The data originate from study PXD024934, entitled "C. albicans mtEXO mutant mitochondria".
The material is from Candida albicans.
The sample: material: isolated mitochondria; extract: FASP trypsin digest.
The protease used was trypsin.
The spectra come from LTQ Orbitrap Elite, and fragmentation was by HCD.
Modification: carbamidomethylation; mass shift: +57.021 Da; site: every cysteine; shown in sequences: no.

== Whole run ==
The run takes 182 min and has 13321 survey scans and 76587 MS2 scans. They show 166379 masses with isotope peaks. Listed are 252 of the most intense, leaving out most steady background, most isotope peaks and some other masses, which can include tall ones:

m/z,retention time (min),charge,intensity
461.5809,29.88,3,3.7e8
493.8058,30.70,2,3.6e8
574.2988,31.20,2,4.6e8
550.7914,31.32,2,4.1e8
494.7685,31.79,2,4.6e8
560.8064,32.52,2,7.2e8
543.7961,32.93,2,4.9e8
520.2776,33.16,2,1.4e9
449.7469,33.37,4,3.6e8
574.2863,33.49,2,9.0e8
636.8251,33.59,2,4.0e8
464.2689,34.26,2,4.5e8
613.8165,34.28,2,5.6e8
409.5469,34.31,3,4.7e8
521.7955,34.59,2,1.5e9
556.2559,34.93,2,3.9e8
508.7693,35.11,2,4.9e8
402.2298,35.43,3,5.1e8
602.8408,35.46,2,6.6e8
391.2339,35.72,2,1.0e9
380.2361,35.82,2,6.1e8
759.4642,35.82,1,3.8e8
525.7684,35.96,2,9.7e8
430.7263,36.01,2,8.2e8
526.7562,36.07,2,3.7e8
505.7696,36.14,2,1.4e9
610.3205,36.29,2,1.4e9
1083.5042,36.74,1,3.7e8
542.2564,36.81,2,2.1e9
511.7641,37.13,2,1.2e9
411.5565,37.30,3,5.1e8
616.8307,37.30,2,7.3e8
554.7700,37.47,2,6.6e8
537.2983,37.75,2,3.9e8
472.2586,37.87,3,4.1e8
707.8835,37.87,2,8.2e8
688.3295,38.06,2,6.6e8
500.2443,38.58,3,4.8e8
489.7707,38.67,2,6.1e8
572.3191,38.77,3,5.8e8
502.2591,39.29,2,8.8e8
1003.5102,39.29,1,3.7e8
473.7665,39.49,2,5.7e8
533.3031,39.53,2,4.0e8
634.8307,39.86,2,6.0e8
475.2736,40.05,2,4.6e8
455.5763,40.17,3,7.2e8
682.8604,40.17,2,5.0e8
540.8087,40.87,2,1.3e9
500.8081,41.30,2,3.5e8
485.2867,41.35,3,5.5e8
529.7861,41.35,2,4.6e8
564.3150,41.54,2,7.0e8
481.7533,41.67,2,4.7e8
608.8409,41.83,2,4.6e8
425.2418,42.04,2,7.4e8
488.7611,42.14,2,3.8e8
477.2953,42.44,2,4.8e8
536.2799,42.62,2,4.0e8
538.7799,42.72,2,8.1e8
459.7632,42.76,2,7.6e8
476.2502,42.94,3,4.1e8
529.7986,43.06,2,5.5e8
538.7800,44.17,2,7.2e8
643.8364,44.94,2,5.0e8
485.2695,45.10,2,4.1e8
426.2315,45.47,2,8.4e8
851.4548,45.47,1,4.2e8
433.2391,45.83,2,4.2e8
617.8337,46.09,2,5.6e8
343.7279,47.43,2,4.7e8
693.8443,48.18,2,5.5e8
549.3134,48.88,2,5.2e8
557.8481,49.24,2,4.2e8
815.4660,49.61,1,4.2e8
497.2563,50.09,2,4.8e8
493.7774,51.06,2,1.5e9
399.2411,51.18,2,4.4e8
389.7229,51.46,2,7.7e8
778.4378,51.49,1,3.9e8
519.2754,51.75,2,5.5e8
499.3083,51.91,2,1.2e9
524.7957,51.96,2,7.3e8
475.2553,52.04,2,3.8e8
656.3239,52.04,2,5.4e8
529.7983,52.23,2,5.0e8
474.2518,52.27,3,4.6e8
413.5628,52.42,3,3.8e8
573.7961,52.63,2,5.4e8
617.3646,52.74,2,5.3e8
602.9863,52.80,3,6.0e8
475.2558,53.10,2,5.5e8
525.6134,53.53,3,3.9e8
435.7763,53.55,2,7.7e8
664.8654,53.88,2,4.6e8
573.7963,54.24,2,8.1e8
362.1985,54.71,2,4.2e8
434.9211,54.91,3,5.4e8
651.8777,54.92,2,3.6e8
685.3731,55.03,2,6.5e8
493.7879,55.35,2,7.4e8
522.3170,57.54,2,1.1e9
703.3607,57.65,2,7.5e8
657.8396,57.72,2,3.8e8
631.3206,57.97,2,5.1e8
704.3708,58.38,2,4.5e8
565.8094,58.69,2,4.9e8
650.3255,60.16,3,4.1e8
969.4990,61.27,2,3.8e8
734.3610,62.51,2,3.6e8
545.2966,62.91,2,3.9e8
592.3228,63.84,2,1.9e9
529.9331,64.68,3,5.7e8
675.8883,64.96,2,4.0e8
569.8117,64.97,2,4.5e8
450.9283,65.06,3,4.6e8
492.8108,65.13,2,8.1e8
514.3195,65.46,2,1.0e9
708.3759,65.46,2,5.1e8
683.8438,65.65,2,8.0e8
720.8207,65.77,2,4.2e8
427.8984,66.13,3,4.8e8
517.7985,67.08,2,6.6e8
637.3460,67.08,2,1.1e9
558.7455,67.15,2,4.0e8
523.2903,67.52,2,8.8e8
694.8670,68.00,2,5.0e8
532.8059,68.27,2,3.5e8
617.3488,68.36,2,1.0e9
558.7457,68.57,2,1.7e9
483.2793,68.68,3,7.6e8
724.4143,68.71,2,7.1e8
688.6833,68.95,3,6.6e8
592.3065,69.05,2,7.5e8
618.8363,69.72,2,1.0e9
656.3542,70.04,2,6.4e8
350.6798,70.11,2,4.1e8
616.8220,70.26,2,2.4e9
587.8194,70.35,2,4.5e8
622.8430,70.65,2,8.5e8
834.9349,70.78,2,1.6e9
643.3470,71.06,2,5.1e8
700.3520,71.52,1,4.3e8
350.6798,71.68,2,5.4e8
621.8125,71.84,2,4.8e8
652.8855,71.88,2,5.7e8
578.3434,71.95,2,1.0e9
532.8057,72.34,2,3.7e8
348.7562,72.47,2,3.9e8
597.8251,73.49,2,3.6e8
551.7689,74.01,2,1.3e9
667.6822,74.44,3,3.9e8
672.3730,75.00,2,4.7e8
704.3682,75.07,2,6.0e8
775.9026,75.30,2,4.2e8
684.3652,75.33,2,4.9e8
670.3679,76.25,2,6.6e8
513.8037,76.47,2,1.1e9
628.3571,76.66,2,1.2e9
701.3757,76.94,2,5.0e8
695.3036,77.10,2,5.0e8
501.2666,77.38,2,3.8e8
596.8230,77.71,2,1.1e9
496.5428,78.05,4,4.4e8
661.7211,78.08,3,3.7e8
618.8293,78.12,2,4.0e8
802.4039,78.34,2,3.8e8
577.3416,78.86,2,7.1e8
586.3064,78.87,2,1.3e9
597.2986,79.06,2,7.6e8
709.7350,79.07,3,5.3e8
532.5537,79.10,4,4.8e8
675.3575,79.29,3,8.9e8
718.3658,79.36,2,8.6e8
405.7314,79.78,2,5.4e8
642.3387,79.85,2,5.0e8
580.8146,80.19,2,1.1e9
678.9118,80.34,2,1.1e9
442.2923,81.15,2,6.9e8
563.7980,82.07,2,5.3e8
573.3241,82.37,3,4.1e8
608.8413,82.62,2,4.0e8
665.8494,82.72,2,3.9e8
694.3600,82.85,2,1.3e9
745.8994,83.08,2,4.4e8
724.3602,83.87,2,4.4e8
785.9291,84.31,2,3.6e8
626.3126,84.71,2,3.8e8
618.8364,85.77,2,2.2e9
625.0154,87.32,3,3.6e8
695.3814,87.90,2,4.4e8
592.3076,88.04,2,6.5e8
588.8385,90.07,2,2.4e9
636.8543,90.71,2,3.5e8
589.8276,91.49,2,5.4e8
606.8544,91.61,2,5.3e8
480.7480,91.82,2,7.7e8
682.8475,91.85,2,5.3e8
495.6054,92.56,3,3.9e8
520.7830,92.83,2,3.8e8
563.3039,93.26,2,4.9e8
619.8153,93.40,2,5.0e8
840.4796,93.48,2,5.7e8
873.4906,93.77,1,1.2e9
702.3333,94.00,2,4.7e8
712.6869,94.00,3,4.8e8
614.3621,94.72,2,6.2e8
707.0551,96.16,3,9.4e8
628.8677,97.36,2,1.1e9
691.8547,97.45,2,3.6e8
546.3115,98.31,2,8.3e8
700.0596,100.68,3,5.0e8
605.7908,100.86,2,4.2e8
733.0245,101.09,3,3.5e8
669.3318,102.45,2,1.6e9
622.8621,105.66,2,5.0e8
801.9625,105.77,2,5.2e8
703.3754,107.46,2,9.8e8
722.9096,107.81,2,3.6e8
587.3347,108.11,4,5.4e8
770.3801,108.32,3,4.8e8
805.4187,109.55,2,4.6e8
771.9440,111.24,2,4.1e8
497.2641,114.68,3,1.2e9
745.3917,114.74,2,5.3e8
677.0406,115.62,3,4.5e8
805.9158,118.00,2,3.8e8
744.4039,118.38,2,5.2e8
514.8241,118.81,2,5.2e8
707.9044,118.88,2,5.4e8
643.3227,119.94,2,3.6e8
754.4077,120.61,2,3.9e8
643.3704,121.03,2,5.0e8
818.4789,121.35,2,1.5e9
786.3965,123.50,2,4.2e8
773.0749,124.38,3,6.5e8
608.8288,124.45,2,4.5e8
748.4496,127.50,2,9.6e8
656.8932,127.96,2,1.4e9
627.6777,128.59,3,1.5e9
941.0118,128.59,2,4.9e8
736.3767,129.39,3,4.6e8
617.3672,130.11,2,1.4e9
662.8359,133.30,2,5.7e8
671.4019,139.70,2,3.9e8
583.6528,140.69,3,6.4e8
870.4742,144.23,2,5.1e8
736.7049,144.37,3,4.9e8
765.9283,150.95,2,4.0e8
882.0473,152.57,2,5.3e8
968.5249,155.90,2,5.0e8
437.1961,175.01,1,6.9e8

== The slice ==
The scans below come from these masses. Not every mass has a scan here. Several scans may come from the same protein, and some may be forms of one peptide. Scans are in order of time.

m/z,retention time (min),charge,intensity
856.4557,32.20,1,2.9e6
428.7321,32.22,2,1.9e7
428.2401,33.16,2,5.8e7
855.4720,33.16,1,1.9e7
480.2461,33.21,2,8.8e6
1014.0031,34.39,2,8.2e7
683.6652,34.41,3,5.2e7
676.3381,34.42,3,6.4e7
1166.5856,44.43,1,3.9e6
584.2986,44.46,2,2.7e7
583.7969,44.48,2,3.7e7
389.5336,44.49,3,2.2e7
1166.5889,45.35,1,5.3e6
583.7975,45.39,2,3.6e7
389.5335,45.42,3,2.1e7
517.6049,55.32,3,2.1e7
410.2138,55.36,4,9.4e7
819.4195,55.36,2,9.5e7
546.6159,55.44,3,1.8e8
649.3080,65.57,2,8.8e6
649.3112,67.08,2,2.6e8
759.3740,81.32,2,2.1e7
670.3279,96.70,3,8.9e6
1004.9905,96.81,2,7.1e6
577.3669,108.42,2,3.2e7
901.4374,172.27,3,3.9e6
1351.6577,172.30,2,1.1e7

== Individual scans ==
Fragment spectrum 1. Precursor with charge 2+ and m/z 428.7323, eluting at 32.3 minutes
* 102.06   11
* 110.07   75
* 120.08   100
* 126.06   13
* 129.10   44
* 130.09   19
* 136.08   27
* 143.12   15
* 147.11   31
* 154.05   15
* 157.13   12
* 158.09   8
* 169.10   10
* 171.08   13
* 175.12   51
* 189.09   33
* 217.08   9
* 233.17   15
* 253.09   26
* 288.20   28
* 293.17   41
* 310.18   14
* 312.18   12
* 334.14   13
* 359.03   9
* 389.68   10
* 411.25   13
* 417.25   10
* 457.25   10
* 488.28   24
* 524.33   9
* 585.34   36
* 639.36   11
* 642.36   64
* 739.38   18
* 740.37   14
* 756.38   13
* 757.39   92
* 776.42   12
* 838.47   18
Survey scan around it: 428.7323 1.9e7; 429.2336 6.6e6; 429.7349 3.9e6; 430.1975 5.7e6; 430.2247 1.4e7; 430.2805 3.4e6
Peptide: VN(deam)GPAELR, high
Fragment ions:
102.06 → E immonium
158.09 → y1-NH3
175.12 → y1
288.20 → y2
293.17 → y5 2+
417.25 → y3
488.28 → y4
585.34 → y5
642.36 → y6
739.38 → y7-H2O
740.37 → y7-NH3
757.39 → y7

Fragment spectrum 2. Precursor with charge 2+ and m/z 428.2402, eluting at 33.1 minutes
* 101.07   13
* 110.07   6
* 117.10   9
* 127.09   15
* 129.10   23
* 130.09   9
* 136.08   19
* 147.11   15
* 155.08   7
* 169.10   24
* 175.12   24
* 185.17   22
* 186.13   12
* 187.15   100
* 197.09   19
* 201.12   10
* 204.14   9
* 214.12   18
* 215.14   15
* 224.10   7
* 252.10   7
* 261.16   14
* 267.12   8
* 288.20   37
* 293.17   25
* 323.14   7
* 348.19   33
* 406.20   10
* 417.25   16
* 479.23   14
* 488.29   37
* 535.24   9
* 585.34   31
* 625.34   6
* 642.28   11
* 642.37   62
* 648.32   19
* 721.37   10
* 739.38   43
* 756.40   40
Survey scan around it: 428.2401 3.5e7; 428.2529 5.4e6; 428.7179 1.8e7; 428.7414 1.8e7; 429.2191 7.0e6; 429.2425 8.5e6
Compared with scan 1, the neutral mass is about 0.98 Da lighter. Shared peaks include scan 1's y1, y2, y3, y4, y5 and y5 2+. Shifted by that mass: that scan's y7 to 756.40.
Peptide: VNGPAELR, high
Fragment ions:
175.12 → y1
186.13 → a2
197.09 → b2-NH3
214.12 → b2
288.20 → y2
293.17 → y5 2+
417.25 → y3
488.29 → y4
585.34 → y5
625.34 → y6-NH3
739.38 → y7-NH3
756.40 → y7

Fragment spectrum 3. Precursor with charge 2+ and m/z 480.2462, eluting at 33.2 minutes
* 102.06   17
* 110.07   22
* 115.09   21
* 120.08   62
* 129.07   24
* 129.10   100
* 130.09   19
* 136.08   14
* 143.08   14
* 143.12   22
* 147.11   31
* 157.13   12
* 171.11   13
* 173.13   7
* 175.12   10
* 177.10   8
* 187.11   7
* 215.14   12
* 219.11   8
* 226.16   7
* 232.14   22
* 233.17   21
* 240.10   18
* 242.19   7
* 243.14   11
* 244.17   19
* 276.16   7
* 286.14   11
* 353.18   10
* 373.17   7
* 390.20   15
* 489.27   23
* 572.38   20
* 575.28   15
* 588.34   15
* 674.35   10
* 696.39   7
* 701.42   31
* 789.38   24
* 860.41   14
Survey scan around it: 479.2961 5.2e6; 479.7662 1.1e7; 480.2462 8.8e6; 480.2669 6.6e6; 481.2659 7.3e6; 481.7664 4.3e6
Peptide: VADVEVDGR, high
Fragment ions:
102.06 → E immonium
143.12 → a2
171.11 → b2
175.12 → y1
232.14 → y2
286.14 → b3
575.28 → y5
674.35 → y6
789.38 → y7
860.41 → y8

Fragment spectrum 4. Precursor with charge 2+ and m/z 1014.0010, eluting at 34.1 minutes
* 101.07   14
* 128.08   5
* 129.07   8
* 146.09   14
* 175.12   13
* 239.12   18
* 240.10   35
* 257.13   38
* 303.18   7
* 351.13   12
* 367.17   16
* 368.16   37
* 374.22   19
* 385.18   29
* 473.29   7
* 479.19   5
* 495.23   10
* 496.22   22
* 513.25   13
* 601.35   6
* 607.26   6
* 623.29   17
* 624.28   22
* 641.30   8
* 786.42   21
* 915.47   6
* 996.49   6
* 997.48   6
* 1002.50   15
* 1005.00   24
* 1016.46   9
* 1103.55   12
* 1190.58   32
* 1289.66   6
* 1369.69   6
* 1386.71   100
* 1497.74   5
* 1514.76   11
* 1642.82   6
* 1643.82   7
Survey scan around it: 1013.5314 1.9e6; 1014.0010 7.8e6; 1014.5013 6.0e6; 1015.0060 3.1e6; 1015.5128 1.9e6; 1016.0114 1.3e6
Peptide: QQQQQPVSTSEGQQVAQR, high
Fragment ions:
101.07 → a1
175.12 → y1
239.12 → b2-H2O
240.10 → b2-NH3
257.13 → b2
303.18 → y2
367.17 → b3-H2O
368.16 → b3-NH3
374.22 → y3
385.18 → b3
473.29 → y4
495.23 → b4-H2O
496.22 → b4-NH3
513.25 → b4
601.35 → y5
623.29 → b5-H2O
624.28 → b5-NH3
641.30 → b5
786.42 → y7
915.47 → y8
1002.50 → y9
1005.00 → prec-H2O 2+
1103.55 → y10
1190.58 → y11
1289.66 → y12
1369.69 → y13-NH3
1386.71 → y13
1497.74 → y14-NH3
1514.76 → y14
1642.82 → y15
1643.82 → y15 isotope

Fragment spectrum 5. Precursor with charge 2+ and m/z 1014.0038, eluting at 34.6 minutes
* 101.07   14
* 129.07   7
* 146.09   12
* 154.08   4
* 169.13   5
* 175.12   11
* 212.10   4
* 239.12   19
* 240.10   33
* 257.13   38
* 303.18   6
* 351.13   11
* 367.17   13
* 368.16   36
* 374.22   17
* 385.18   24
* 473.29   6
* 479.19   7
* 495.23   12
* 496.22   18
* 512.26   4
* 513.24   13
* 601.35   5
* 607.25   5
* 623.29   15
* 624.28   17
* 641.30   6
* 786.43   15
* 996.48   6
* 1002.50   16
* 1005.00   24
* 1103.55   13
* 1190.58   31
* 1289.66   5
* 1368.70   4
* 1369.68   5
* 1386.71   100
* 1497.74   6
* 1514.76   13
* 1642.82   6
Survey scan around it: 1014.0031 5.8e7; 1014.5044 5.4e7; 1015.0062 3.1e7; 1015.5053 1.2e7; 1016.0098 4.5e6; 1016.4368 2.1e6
The same precursor as scan 4. The peaks in common include scan 4's y7, y9, y10, y11, y12, y13, y14 and y15.
Peptide: QQQQQPVSTSEGQQVAQR, high
Fragment ions:
101.07 → a1
175.12 → y1
239.12 → b2-H2O
240.10 → b2-NH3
257.13 → b2
303.18 → y2
367.17 → b3-H2O
368.16 → b3-NH3
374.22 → y3
385.18 → b3
473.29 → y4
495.23 → b4-H2O
496.22 → b4-NH3
513.24 → b4
601.35 → y5
623.29 → b5-H2O
624.28 → b5-NH3
641.30 → b5
786.43 → y7
1002.50 → y9
1005.00 → prec-H2O 2+
1103.55 → y10
1190.58 → y11
1289.66 → y12
1368.70 → y13-H2O
1369.68 → y13-NH3
1386.71 → y13
1497.74 → y14-NH3
1514.76 → y14
1642.82 → y15

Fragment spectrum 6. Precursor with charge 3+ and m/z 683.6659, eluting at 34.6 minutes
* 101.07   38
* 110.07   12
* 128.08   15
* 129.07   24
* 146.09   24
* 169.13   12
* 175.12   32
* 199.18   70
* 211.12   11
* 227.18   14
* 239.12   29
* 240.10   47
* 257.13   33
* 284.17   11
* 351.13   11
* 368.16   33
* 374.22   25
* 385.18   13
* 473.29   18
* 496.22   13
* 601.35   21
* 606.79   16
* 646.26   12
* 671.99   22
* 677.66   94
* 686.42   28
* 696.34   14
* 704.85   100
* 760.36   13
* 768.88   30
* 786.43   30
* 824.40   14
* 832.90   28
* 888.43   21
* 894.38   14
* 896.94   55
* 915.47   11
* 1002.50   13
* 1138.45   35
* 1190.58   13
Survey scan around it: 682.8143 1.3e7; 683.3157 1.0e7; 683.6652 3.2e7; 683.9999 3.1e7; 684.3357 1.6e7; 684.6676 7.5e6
Peptide: no confident match

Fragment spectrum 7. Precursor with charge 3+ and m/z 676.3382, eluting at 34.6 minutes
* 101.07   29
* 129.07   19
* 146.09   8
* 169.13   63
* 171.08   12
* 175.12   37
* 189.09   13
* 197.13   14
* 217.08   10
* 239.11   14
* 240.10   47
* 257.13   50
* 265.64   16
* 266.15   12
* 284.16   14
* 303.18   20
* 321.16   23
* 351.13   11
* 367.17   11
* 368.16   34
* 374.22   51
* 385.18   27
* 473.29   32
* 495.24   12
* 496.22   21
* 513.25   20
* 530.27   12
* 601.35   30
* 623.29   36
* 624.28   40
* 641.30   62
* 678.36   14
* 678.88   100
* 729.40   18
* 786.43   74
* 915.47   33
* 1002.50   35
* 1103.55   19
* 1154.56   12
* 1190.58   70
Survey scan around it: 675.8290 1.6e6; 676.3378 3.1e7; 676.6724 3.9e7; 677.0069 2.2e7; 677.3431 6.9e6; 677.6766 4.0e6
The same neutral mass as scan 5, at another charge and at about the same time. The peaks in common include scan 5's y2, y3, y4, y5, y7, y9, y10 and y11.
Peptide: QQQQQPVSTSEGQQVAQR, high
Fragment ions:
101.07 → a1
169.13 → int PV-CO
171.08 → int ST-H2O
175.12 → y1
189.09 → int ST
197.13 → int PV
217.08 → int SE
239.11 → b2-H2O
240.10 → b2-NH3
257.13 → b2
266.15 → int PVS-H2O
284.16 → int PVS
303.18 → y2
368.16 → b3-NH3
374.22 → y3
385.18 → b3
473.29 → y4
495.24 → b4-H2O
496.22 → b4-NH3
513.25 → b4
601.35 → y5
623.29 → b5-H2O
624.28 → b5-NH3
641.30 → b5
729.40 → y6
786.43 → y7
915.47 → y8
1002.50 → y9
1103.55 → y10
1190.58 → y11

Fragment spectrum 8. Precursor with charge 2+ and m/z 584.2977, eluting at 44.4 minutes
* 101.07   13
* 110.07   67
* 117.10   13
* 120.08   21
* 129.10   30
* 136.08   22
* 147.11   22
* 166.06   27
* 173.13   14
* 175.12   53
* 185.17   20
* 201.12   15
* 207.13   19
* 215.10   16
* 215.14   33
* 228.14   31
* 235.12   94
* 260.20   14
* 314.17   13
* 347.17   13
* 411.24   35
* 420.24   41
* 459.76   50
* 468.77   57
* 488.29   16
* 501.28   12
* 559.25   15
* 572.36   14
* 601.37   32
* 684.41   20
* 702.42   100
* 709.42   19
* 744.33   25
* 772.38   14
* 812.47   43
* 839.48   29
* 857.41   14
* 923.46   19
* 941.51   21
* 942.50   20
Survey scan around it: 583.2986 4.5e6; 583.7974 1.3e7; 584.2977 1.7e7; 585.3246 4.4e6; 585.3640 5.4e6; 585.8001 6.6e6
Peptide: DDPHTIEALR picked at isotope +1, high
Fragment ions:
110.07 → H immonium
175.12 → y1
207.13 → int PH-CO
215.14 → int TI
235.12 → int PH
314.17 → int IEA
411.24 → y7-H2O 2+
420.24 → y7 2+
459.76 → y8-H2O 2+
468.77 → y8 2+
488.29 → y4
601.37 → y5
684.41 → y6-H2O
702.42 → y6
839.48 → y7

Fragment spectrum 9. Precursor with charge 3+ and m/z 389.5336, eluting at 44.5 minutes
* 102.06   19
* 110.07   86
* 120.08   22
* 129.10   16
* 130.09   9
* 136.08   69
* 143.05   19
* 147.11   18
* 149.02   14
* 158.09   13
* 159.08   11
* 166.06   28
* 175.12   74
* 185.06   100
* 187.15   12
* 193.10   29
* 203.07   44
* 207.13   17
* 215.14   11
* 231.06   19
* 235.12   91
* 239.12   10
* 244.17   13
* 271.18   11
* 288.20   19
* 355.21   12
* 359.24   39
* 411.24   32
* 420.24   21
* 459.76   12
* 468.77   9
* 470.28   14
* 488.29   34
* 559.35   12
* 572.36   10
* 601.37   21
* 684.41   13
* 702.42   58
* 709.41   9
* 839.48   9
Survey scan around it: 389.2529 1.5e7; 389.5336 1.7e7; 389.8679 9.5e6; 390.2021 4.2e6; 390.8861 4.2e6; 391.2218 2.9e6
Peptide: DDPHTIEALR, high
Fragment ions:
102.06 → E immonium
110.07 → H immonium
158.09 → y1-NH3
175.12 → y1
187.15 → int TI-CO
203.07 → a2
207.13 → int PH-CO
215.14 → int TI
231.06 → b2
235.12 → int PH
239.12 → int HT
271.18 → y2-NH3
288.20 → y2
359.24 → y3
411.24 → y7-H2O 2+
420.24 → y7 2+
459.76 → y8-H2O 2+
468.77 → y8 2+
470.28 → y4-H2O
488.29 → y4
601.37 → y5
684.41 → y6-H2O
702.42 → y6
839.48 → y7

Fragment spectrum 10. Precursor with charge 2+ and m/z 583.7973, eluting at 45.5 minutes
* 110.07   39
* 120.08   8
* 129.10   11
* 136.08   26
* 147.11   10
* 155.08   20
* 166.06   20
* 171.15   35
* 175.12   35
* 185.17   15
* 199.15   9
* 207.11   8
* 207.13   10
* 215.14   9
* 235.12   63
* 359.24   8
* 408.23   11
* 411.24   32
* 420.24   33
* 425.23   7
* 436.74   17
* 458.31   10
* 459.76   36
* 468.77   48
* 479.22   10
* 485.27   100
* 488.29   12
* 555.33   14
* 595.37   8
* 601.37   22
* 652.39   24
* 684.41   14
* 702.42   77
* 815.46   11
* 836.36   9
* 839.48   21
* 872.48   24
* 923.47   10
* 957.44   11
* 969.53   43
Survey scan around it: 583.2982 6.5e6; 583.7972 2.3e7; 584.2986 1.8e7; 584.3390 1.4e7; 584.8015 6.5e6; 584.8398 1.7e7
Same neutral mass as scan 9, at another charge. Shared peaks include that scan's y1, y3, y4, y5, y6, y7, y7 2+ and y8 2+.
Peptide: DDPHTIEALR, high
Fragment ions:
110.07 → H immonium
175.12 → y1
207.13 → int PH-CO
215.14 → int TI
235.12 → int PH
359.24 → y3
411.24 → y7-H2O 2+
420.24 → y7 2+
459.76 → y8-H2O 2+
468.77 → y8 2+
488.29 → y4
601.37 → y5
684.41 → y6-H2O
702.42 → y6
839.48 → y7

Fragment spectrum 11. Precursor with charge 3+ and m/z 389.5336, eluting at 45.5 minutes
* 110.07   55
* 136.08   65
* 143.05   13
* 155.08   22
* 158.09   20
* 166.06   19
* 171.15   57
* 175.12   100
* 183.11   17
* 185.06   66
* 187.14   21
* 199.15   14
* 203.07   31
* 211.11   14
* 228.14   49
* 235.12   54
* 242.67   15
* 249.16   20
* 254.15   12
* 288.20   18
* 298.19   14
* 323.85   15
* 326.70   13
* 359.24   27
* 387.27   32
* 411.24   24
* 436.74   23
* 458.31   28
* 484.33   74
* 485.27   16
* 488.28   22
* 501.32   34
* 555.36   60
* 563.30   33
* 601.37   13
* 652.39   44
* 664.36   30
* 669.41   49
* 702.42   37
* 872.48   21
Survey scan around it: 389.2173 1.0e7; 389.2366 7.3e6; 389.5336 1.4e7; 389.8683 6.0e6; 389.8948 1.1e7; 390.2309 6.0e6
Same precursor as scan 9. The peaks in common include scan 9's y1, y2, y3, y4, y5 and y6.
Peptide: DDPHTIEALR, high
Fragment ions:
110.07 → H immonium
158.09 → y1-NH3
175.12 → y1
203.07 → a2
288.20 → y2
359.24 → y3
411.24 → y7-H2O 2+
488.28 → y4
601.37 → y5
702.42 → y6

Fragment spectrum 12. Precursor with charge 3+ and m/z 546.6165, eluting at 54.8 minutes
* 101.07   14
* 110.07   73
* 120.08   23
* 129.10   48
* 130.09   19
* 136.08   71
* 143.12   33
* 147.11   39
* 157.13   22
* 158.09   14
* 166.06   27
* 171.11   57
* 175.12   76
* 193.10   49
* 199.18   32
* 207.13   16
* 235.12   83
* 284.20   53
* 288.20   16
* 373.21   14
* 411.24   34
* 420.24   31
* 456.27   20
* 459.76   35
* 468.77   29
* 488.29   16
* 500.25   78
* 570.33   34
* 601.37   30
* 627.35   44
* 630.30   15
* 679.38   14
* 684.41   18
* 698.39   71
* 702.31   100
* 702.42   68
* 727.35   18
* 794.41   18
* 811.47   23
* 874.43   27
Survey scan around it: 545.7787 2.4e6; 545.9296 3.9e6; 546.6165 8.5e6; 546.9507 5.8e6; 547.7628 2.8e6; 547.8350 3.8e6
Against scan 10, this peptide measures about 471.25 Da heavier. Shared peaks include that scan's y1, y4, y5, y6, y7 2+ and y8 2+.
Peptide: SDLRDDPHTIEALR, high
Fragment ions:
110.07 → H immonium
158.09 → y1-NH3
175.12 → y1
288.20 → y2
411.24 → y7-H2O 2+
420.24 → y7 2+
459.76 → y8-H2O 2+
468.77 → y8 2+
488.29 → y4
500.25 → int DLRD
601.37 → y5
684.41 → y6-H2O
702.31 → b6
702.42 → y6

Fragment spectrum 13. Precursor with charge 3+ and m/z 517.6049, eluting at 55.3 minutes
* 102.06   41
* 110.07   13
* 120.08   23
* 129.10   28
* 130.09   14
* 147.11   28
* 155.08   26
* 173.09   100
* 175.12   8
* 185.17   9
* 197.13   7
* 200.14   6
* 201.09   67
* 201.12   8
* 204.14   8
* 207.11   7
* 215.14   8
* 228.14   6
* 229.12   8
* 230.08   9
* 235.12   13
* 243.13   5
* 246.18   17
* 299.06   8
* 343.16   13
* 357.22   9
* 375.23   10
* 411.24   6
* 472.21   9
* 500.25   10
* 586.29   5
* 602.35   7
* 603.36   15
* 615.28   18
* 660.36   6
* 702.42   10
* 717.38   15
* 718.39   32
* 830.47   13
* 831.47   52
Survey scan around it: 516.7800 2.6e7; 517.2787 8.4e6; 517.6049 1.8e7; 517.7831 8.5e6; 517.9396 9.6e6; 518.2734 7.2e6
Compared with scan 12, the neutral mass is about 87.03 Da lighter. The peaks in common include scan 12's y1 and y6. Moved by the same mass: that scan's b6 to 615.28 (b5 here).
Peptide: DLRDDPHTIEALR, high
Fragment ions:
102.06 → E immonium
110.07 → H immonium
175.12 → y1
201.12 → a2
229.12 → b2
411.24 → y7-H2O 2+
500.25 → b4
615.28 → b5
702.42 → y6
718.39 → y12 2+

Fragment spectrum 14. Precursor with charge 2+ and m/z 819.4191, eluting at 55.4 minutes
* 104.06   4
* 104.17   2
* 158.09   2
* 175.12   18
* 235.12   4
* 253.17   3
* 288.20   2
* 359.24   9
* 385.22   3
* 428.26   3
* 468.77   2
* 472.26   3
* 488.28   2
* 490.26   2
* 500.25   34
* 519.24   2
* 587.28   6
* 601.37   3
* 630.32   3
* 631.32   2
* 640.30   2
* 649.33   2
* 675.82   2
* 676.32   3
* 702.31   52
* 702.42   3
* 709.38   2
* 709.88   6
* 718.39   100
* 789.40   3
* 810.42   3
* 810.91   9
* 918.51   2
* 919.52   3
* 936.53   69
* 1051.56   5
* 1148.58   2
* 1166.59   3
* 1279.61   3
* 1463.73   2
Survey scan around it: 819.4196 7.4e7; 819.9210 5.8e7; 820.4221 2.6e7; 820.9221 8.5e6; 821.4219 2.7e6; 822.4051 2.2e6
The same neutral mass as scan 12, at another charge. Shared peaks include scan 12's b6, y1, y2, y4, y5, y6 and y8 2+.
Peptide: SDLRDDPHTIEALR, high
Fragment ions:
158.09 → y1-NH3
175.12 → y1
235.12 → int PH
288.20 → y2
359.24 → y3
385.22 → int DLR
468.77 → y8 2+
472.26 → b4
488.28 → y4
500.25 → int DLRD
519.24 → b9 2+
587.28 → b5
601.37 → y5
640.30 → b11 2+
649.33 → int PHTIEA
675.82 → b12 2+
676.32 → b12 2+ isotope
702.31 → b6
702.42 → y6
709.38 → y12-H2O 2+
709.88 → y12-NH3 2+
718.39 → y12 2+
810.42 → prec-H2O 2+
810.91 → prec-NH3 2+
918.51 → y8-H2O
936.53 → y8
1051.56 → y9
1148.58 → y10-H2O
1166.59 → y10
1279.61 → b11
1463.73 → b13

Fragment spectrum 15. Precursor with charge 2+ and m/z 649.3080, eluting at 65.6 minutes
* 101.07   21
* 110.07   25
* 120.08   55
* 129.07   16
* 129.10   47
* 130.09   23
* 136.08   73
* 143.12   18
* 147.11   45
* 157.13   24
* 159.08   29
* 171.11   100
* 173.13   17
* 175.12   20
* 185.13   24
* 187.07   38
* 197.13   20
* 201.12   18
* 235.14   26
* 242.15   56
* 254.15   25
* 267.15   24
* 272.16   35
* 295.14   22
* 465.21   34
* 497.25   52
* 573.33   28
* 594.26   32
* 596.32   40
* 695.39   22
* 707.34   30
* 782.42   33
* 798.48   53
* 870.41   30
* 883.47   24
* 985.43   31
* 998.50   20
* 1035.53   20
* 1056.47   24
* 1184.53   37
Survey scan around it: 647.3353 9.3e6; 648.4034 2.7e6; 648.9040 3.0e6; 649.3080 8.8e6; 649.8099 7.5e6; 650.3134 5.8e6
Peptide: IGAADYLECSAK, fairly high
Fragment ions:
101.07 → int GA-CO
129.07 → int GA
129.10 → y1-H2O
130.09 → y1-NH3
136.08 → Y immonium
143.12 → a2
147.11 → y1
159.08 → int SA
171.11 → b2
187.07 → int AD
201.12 → y2-NH3
242.15 → b3
465.21 → y4
594.26 → y5
707.34 → y6
870.41 → y7
985.43 → y8
1056.47 → y9
1184.53 → y11

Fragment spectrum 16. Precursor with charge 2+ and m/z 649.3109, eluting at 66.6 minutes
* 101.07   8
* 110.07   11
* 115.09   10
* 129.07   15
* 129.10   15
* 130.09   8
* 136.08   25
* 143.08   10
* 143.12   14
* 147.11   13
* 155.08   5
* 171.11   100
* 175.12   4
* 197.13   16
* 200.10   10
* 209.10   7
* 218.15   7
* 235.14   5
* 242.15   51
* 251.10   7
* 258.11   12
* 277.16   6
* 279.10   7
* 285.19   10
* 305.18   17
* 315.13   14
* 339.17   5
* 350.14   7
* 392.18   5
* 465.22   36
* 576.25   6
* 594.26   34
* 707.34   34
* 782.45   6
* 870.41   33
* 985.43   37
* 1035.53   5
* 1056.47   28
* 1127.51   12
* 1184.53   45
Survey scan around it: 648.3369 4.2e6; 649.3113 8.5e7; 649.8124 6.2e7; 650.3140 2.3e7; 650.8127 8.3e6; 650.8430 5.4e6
Same precursor as scan 15. The peaks in common include scan 15's y1, y4, y5, y6, y7, y8, y9 and y11.
Peptide: IGAADYLECSAK, high
Fragment ions:
101.07 → int GA-CO
115.09 → int AA-CO
129.07 → int GA
129.10 → y1-H2O
130.09 → y1-NH3
136.08 → Y immonium
143.08 → int AA
143.12 → a2
147.11 → y1
171.11 → b2
200.10 → int GAA
218.15 → y2
242.15 → b3
251.10 → int DY-CO
258.11 → int AAD
277.16 → int YL
279.10 → int DY
305.18 → y3
315.13 → int GAAD
350.14 → int ADY
392.18 → int DYL
465.22 → y4
576.25 → y5-H2O
594.26 → y5
707.34 → y6
870.41 → y7
985.43 → y8
1056.47 → y9
1127.51 → y10
1184.53 → y11

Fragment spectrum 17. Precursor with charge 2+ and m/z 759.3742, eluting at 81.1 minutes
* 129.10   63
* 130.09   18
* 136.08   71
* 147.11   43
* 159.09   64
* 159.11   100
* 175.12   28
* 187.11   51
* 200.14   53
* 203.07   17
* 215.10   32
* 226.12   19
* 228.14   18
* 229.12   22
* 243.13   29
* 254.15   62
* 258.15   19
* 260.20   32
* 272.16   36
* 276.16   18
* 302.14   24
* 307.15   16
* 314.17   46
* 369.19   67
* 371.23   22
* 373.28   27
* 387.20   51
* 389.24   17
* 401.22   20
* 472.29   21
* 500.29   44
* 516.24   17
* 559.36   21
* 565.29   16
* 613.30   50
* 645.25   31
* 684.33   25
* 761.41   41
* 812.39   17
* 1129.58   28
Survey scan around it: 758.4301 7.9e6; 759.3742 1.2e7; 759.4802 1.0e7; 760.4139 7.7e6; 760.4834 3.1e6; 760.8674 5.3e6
Peptide: SVDSPDSLDNVLEK, fairly high
Fragment ions:
129.10 → y1-H2O
130.09 → y1-NH3
147.11 → y1
159.11 → a2
187.11 → b2
258.15 → y2-H2O
276.16 → y2
302.14 → b3
371.23 → y3-H2O
389.24 → y3
565.29 → y10 2+
1129.58 → y10

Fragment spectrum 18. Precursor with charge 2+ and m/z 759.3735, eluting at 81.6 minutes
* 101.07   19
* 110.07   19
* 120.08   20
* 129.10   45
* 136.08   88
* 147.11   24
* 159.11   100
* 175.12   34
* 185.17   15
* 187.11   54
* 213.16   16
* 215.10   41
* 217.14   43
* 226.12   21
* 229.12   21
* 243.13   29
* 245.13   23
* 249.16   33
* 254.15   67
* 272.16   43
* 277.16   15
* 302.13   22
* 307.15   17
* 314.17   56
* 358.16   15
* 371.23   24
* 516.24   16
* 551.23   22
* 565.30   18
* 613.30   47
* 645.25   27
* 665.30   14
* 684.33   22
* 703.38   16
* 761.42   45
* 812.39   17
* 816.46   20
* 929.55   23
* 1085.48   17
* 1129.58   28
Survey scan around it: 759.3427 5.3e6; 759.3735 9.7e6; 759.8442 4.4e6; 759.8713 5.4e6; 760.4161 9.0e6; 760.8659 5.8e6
Same precursor as scan 17. Shared peaks include scan 17's b2, b3, y1, y10 and y10 2+.
Peptide: SVDSPDSLDNVLEK, low
Fragment ions:
129.10 → y1-H2O
147.11 → y1
159.11 → a2
187.11 → b2
302.13 → b3
371.23 → y3-H2O
565.30 → y10 2+
1129.58 → y10

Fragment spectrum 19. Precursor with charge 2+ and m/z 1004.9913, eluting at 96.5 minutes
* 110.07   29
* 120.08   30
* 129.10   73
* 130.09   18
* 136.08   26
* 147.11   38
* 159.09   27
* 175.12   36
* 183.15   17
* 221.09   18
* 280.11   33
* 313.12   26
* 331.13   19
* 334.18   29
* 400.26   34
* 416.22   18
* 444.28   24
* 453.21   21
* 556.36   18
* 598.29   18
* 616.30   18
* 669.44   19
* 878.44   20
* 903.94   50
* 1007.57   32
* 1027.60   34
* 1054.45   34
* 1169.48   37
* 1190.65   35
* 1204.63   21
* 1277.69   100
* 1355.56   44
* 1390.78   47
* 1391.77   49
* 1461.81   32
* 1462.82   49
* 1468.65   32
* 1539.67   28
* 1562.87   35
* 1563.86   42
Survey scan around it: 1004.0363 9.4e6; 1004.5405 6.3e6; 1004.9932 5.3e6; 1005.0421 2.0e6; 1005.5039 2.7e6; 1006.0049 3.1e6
Peptide: KVELALWDTAGQEDYDR, fairly high
Fragment ions:
136.08 → Y immonium
159.09 → W immonium
175.12 → y1
453.21 → y3
1054.45 → y9
1169.48 → y10
1355.56 → y11
1468.65 → y12
1539.67 → y13

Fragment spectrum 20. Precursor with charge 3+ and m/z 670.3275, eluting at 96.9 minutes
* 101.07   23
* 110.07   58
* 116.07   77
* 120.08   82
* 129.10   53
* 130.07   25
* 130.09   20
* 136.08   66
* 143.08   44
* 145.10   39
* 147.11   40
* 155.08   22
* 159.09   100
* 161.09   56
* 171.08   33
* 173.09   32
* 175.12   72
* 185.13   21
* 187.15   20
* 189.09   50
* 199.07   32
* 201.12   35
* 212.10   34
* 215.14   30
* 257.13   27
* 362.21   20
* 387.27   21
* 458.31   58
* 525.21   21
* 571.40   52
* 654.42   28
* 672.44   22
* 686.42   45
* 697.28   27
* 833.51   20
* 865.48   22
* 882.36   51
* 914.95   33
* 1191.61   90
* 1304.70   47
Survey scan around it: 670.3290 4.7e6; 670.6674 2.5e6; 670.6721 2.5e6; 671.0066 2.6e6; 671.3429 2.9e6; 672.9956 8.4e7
Peptide: KVELALWDTAGQEDYDR, fairly high
Fragment ions:
101.07 → Q immonium
136.08 → Y immonium
159.09 → W immonium
175.12 → y1
654.42 → b6
697.28 → y5
882.36 → y7

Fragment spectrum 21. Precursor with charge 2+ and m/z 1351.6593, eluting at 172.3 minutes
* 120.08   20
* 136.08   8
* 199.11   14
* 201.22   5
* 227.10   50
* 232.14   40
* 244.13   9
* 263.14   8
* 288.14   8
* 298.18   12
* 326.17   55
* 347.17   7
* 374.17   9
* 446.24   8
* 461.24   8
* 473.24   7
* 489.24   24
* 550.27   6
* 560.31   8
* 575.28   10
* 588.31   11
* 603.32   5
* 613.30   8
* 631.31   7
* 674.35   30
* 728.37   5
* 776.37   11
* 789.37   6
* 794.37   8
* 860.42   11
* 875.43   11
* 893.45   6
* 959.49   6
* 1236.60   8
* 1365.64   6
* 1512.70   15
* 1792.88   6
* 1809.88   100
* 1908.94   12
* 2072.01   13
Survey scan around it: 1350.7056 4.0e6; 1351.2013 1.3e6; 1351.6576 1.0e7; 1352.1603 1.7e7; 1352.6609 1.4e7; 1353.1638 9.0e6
Relative to scan 3, this peptide measures about 1742.83 Da heavier. Recurring here: that scan's y2, y5, y6, y7 and y8.
Peptide: GTFPEVYVPTVFENYVADVEVDGR, high
Fragment ions:
120.08 → F immonium
136.08 → Y immonium
199.11 → int PT
227.10 → int PE
232.14 → y2
263.14 → int VY
288.14 → b3-H2O
298.18 → int VPT
326.17 → int PEV
347.17 → y3
374.17 → int FPE
446.24 → y4
461.24 → int YVPT
473.24 → int FPEV
489.24 → int PEVY
575.28 → y5
588.31 → int PEVYV
603.32 → a6
613.30 → b6-H2O
631.31 → b6
674.35 → y6
776.37 → b7-H2O
789.37 → y7
794.37 → b7
860.42 → y8
875.43 → b8-H2O
893.45 → b8
959.49 → y9
1236.60 → y11
1365.64 → y12
1512.70 → y13
1809.88 → y16
1908.94 → y17
2072.01 → y18

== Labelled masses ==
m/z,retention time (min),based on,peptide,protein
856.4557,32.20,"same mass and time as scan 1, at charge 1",VN(deam)GPAELR,RHO1
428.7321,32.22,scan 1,VN(deam)GPAELR,RHO1
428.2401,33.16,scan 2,VNGPAELR,RHO1
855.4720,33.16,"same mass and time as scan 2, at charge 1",VNGPAELR,RHO1
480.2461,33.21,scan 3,VADVEVDGR,RHO1
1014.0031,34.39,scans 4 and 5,QQQQQPVSTSEGQQVAQR,RHO1
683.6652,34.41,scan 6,unassigned,-
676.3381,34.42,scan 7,QQQQQPVSTSEGQQVAQR,RHO1
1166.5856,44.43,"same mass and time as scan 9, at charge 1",DDPHTIEALR,RHO1
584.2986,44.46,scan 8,DDPHTIEALR picked at isotope +1,RHO1
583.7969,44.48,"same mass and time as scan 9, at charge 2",DDPHTIEALR,RHO1
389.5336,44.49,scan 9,DDPHTIEALR,RHO1
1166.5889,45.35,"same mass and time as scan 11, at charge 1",DDPHTIEALR,RHO1
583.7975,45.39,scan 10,DDPHTIEALR,RHO1
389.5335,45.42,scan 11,DDPHTIEALR,RHO1
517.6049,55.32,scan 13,DLRDDPHTIEALR,RHO1
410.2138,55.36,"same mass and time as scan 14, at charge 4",SDLRDDPHTIEALR,RHO1
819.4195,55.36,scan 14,SDLRDDPHTIEALR,RHO1
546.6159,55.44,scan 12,SDLRDDPHTIEALR,RHO1
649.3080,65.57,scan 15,IGAADYLECSAK,RHO1
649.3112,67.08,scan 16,IGAADYLECSAK,RHO1
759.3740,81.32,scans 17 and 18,SVDSPDSLDNVLEK,RHO1
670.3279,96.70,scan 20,KVELALWDTAGQEDYDR,RHO1
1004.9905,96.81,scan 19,KVELALWDTAGQEDYDR,RHO1
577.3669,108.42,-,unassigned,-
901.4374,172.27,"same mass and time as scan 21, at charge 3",GTFPEVYVPTVFENYVADVEVDGR,RHO1
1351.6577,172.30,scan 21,GTFPEVYVPTVFENYVADVEVDGR,RHO1

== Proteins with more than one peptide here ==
- Scans 1, 2, 3, 4, 5, 7, 8, 9, 10, 11, 12, 13, 14, 15, 16, 17, 19, 20 and 21: 10 peptides of GTP-binding protein RHO1 (RHO1, O42825). These scans cover residues 2-9, 32-72, 89-102 and 123-166 of its 198 residues. Scan 18 may belong here too.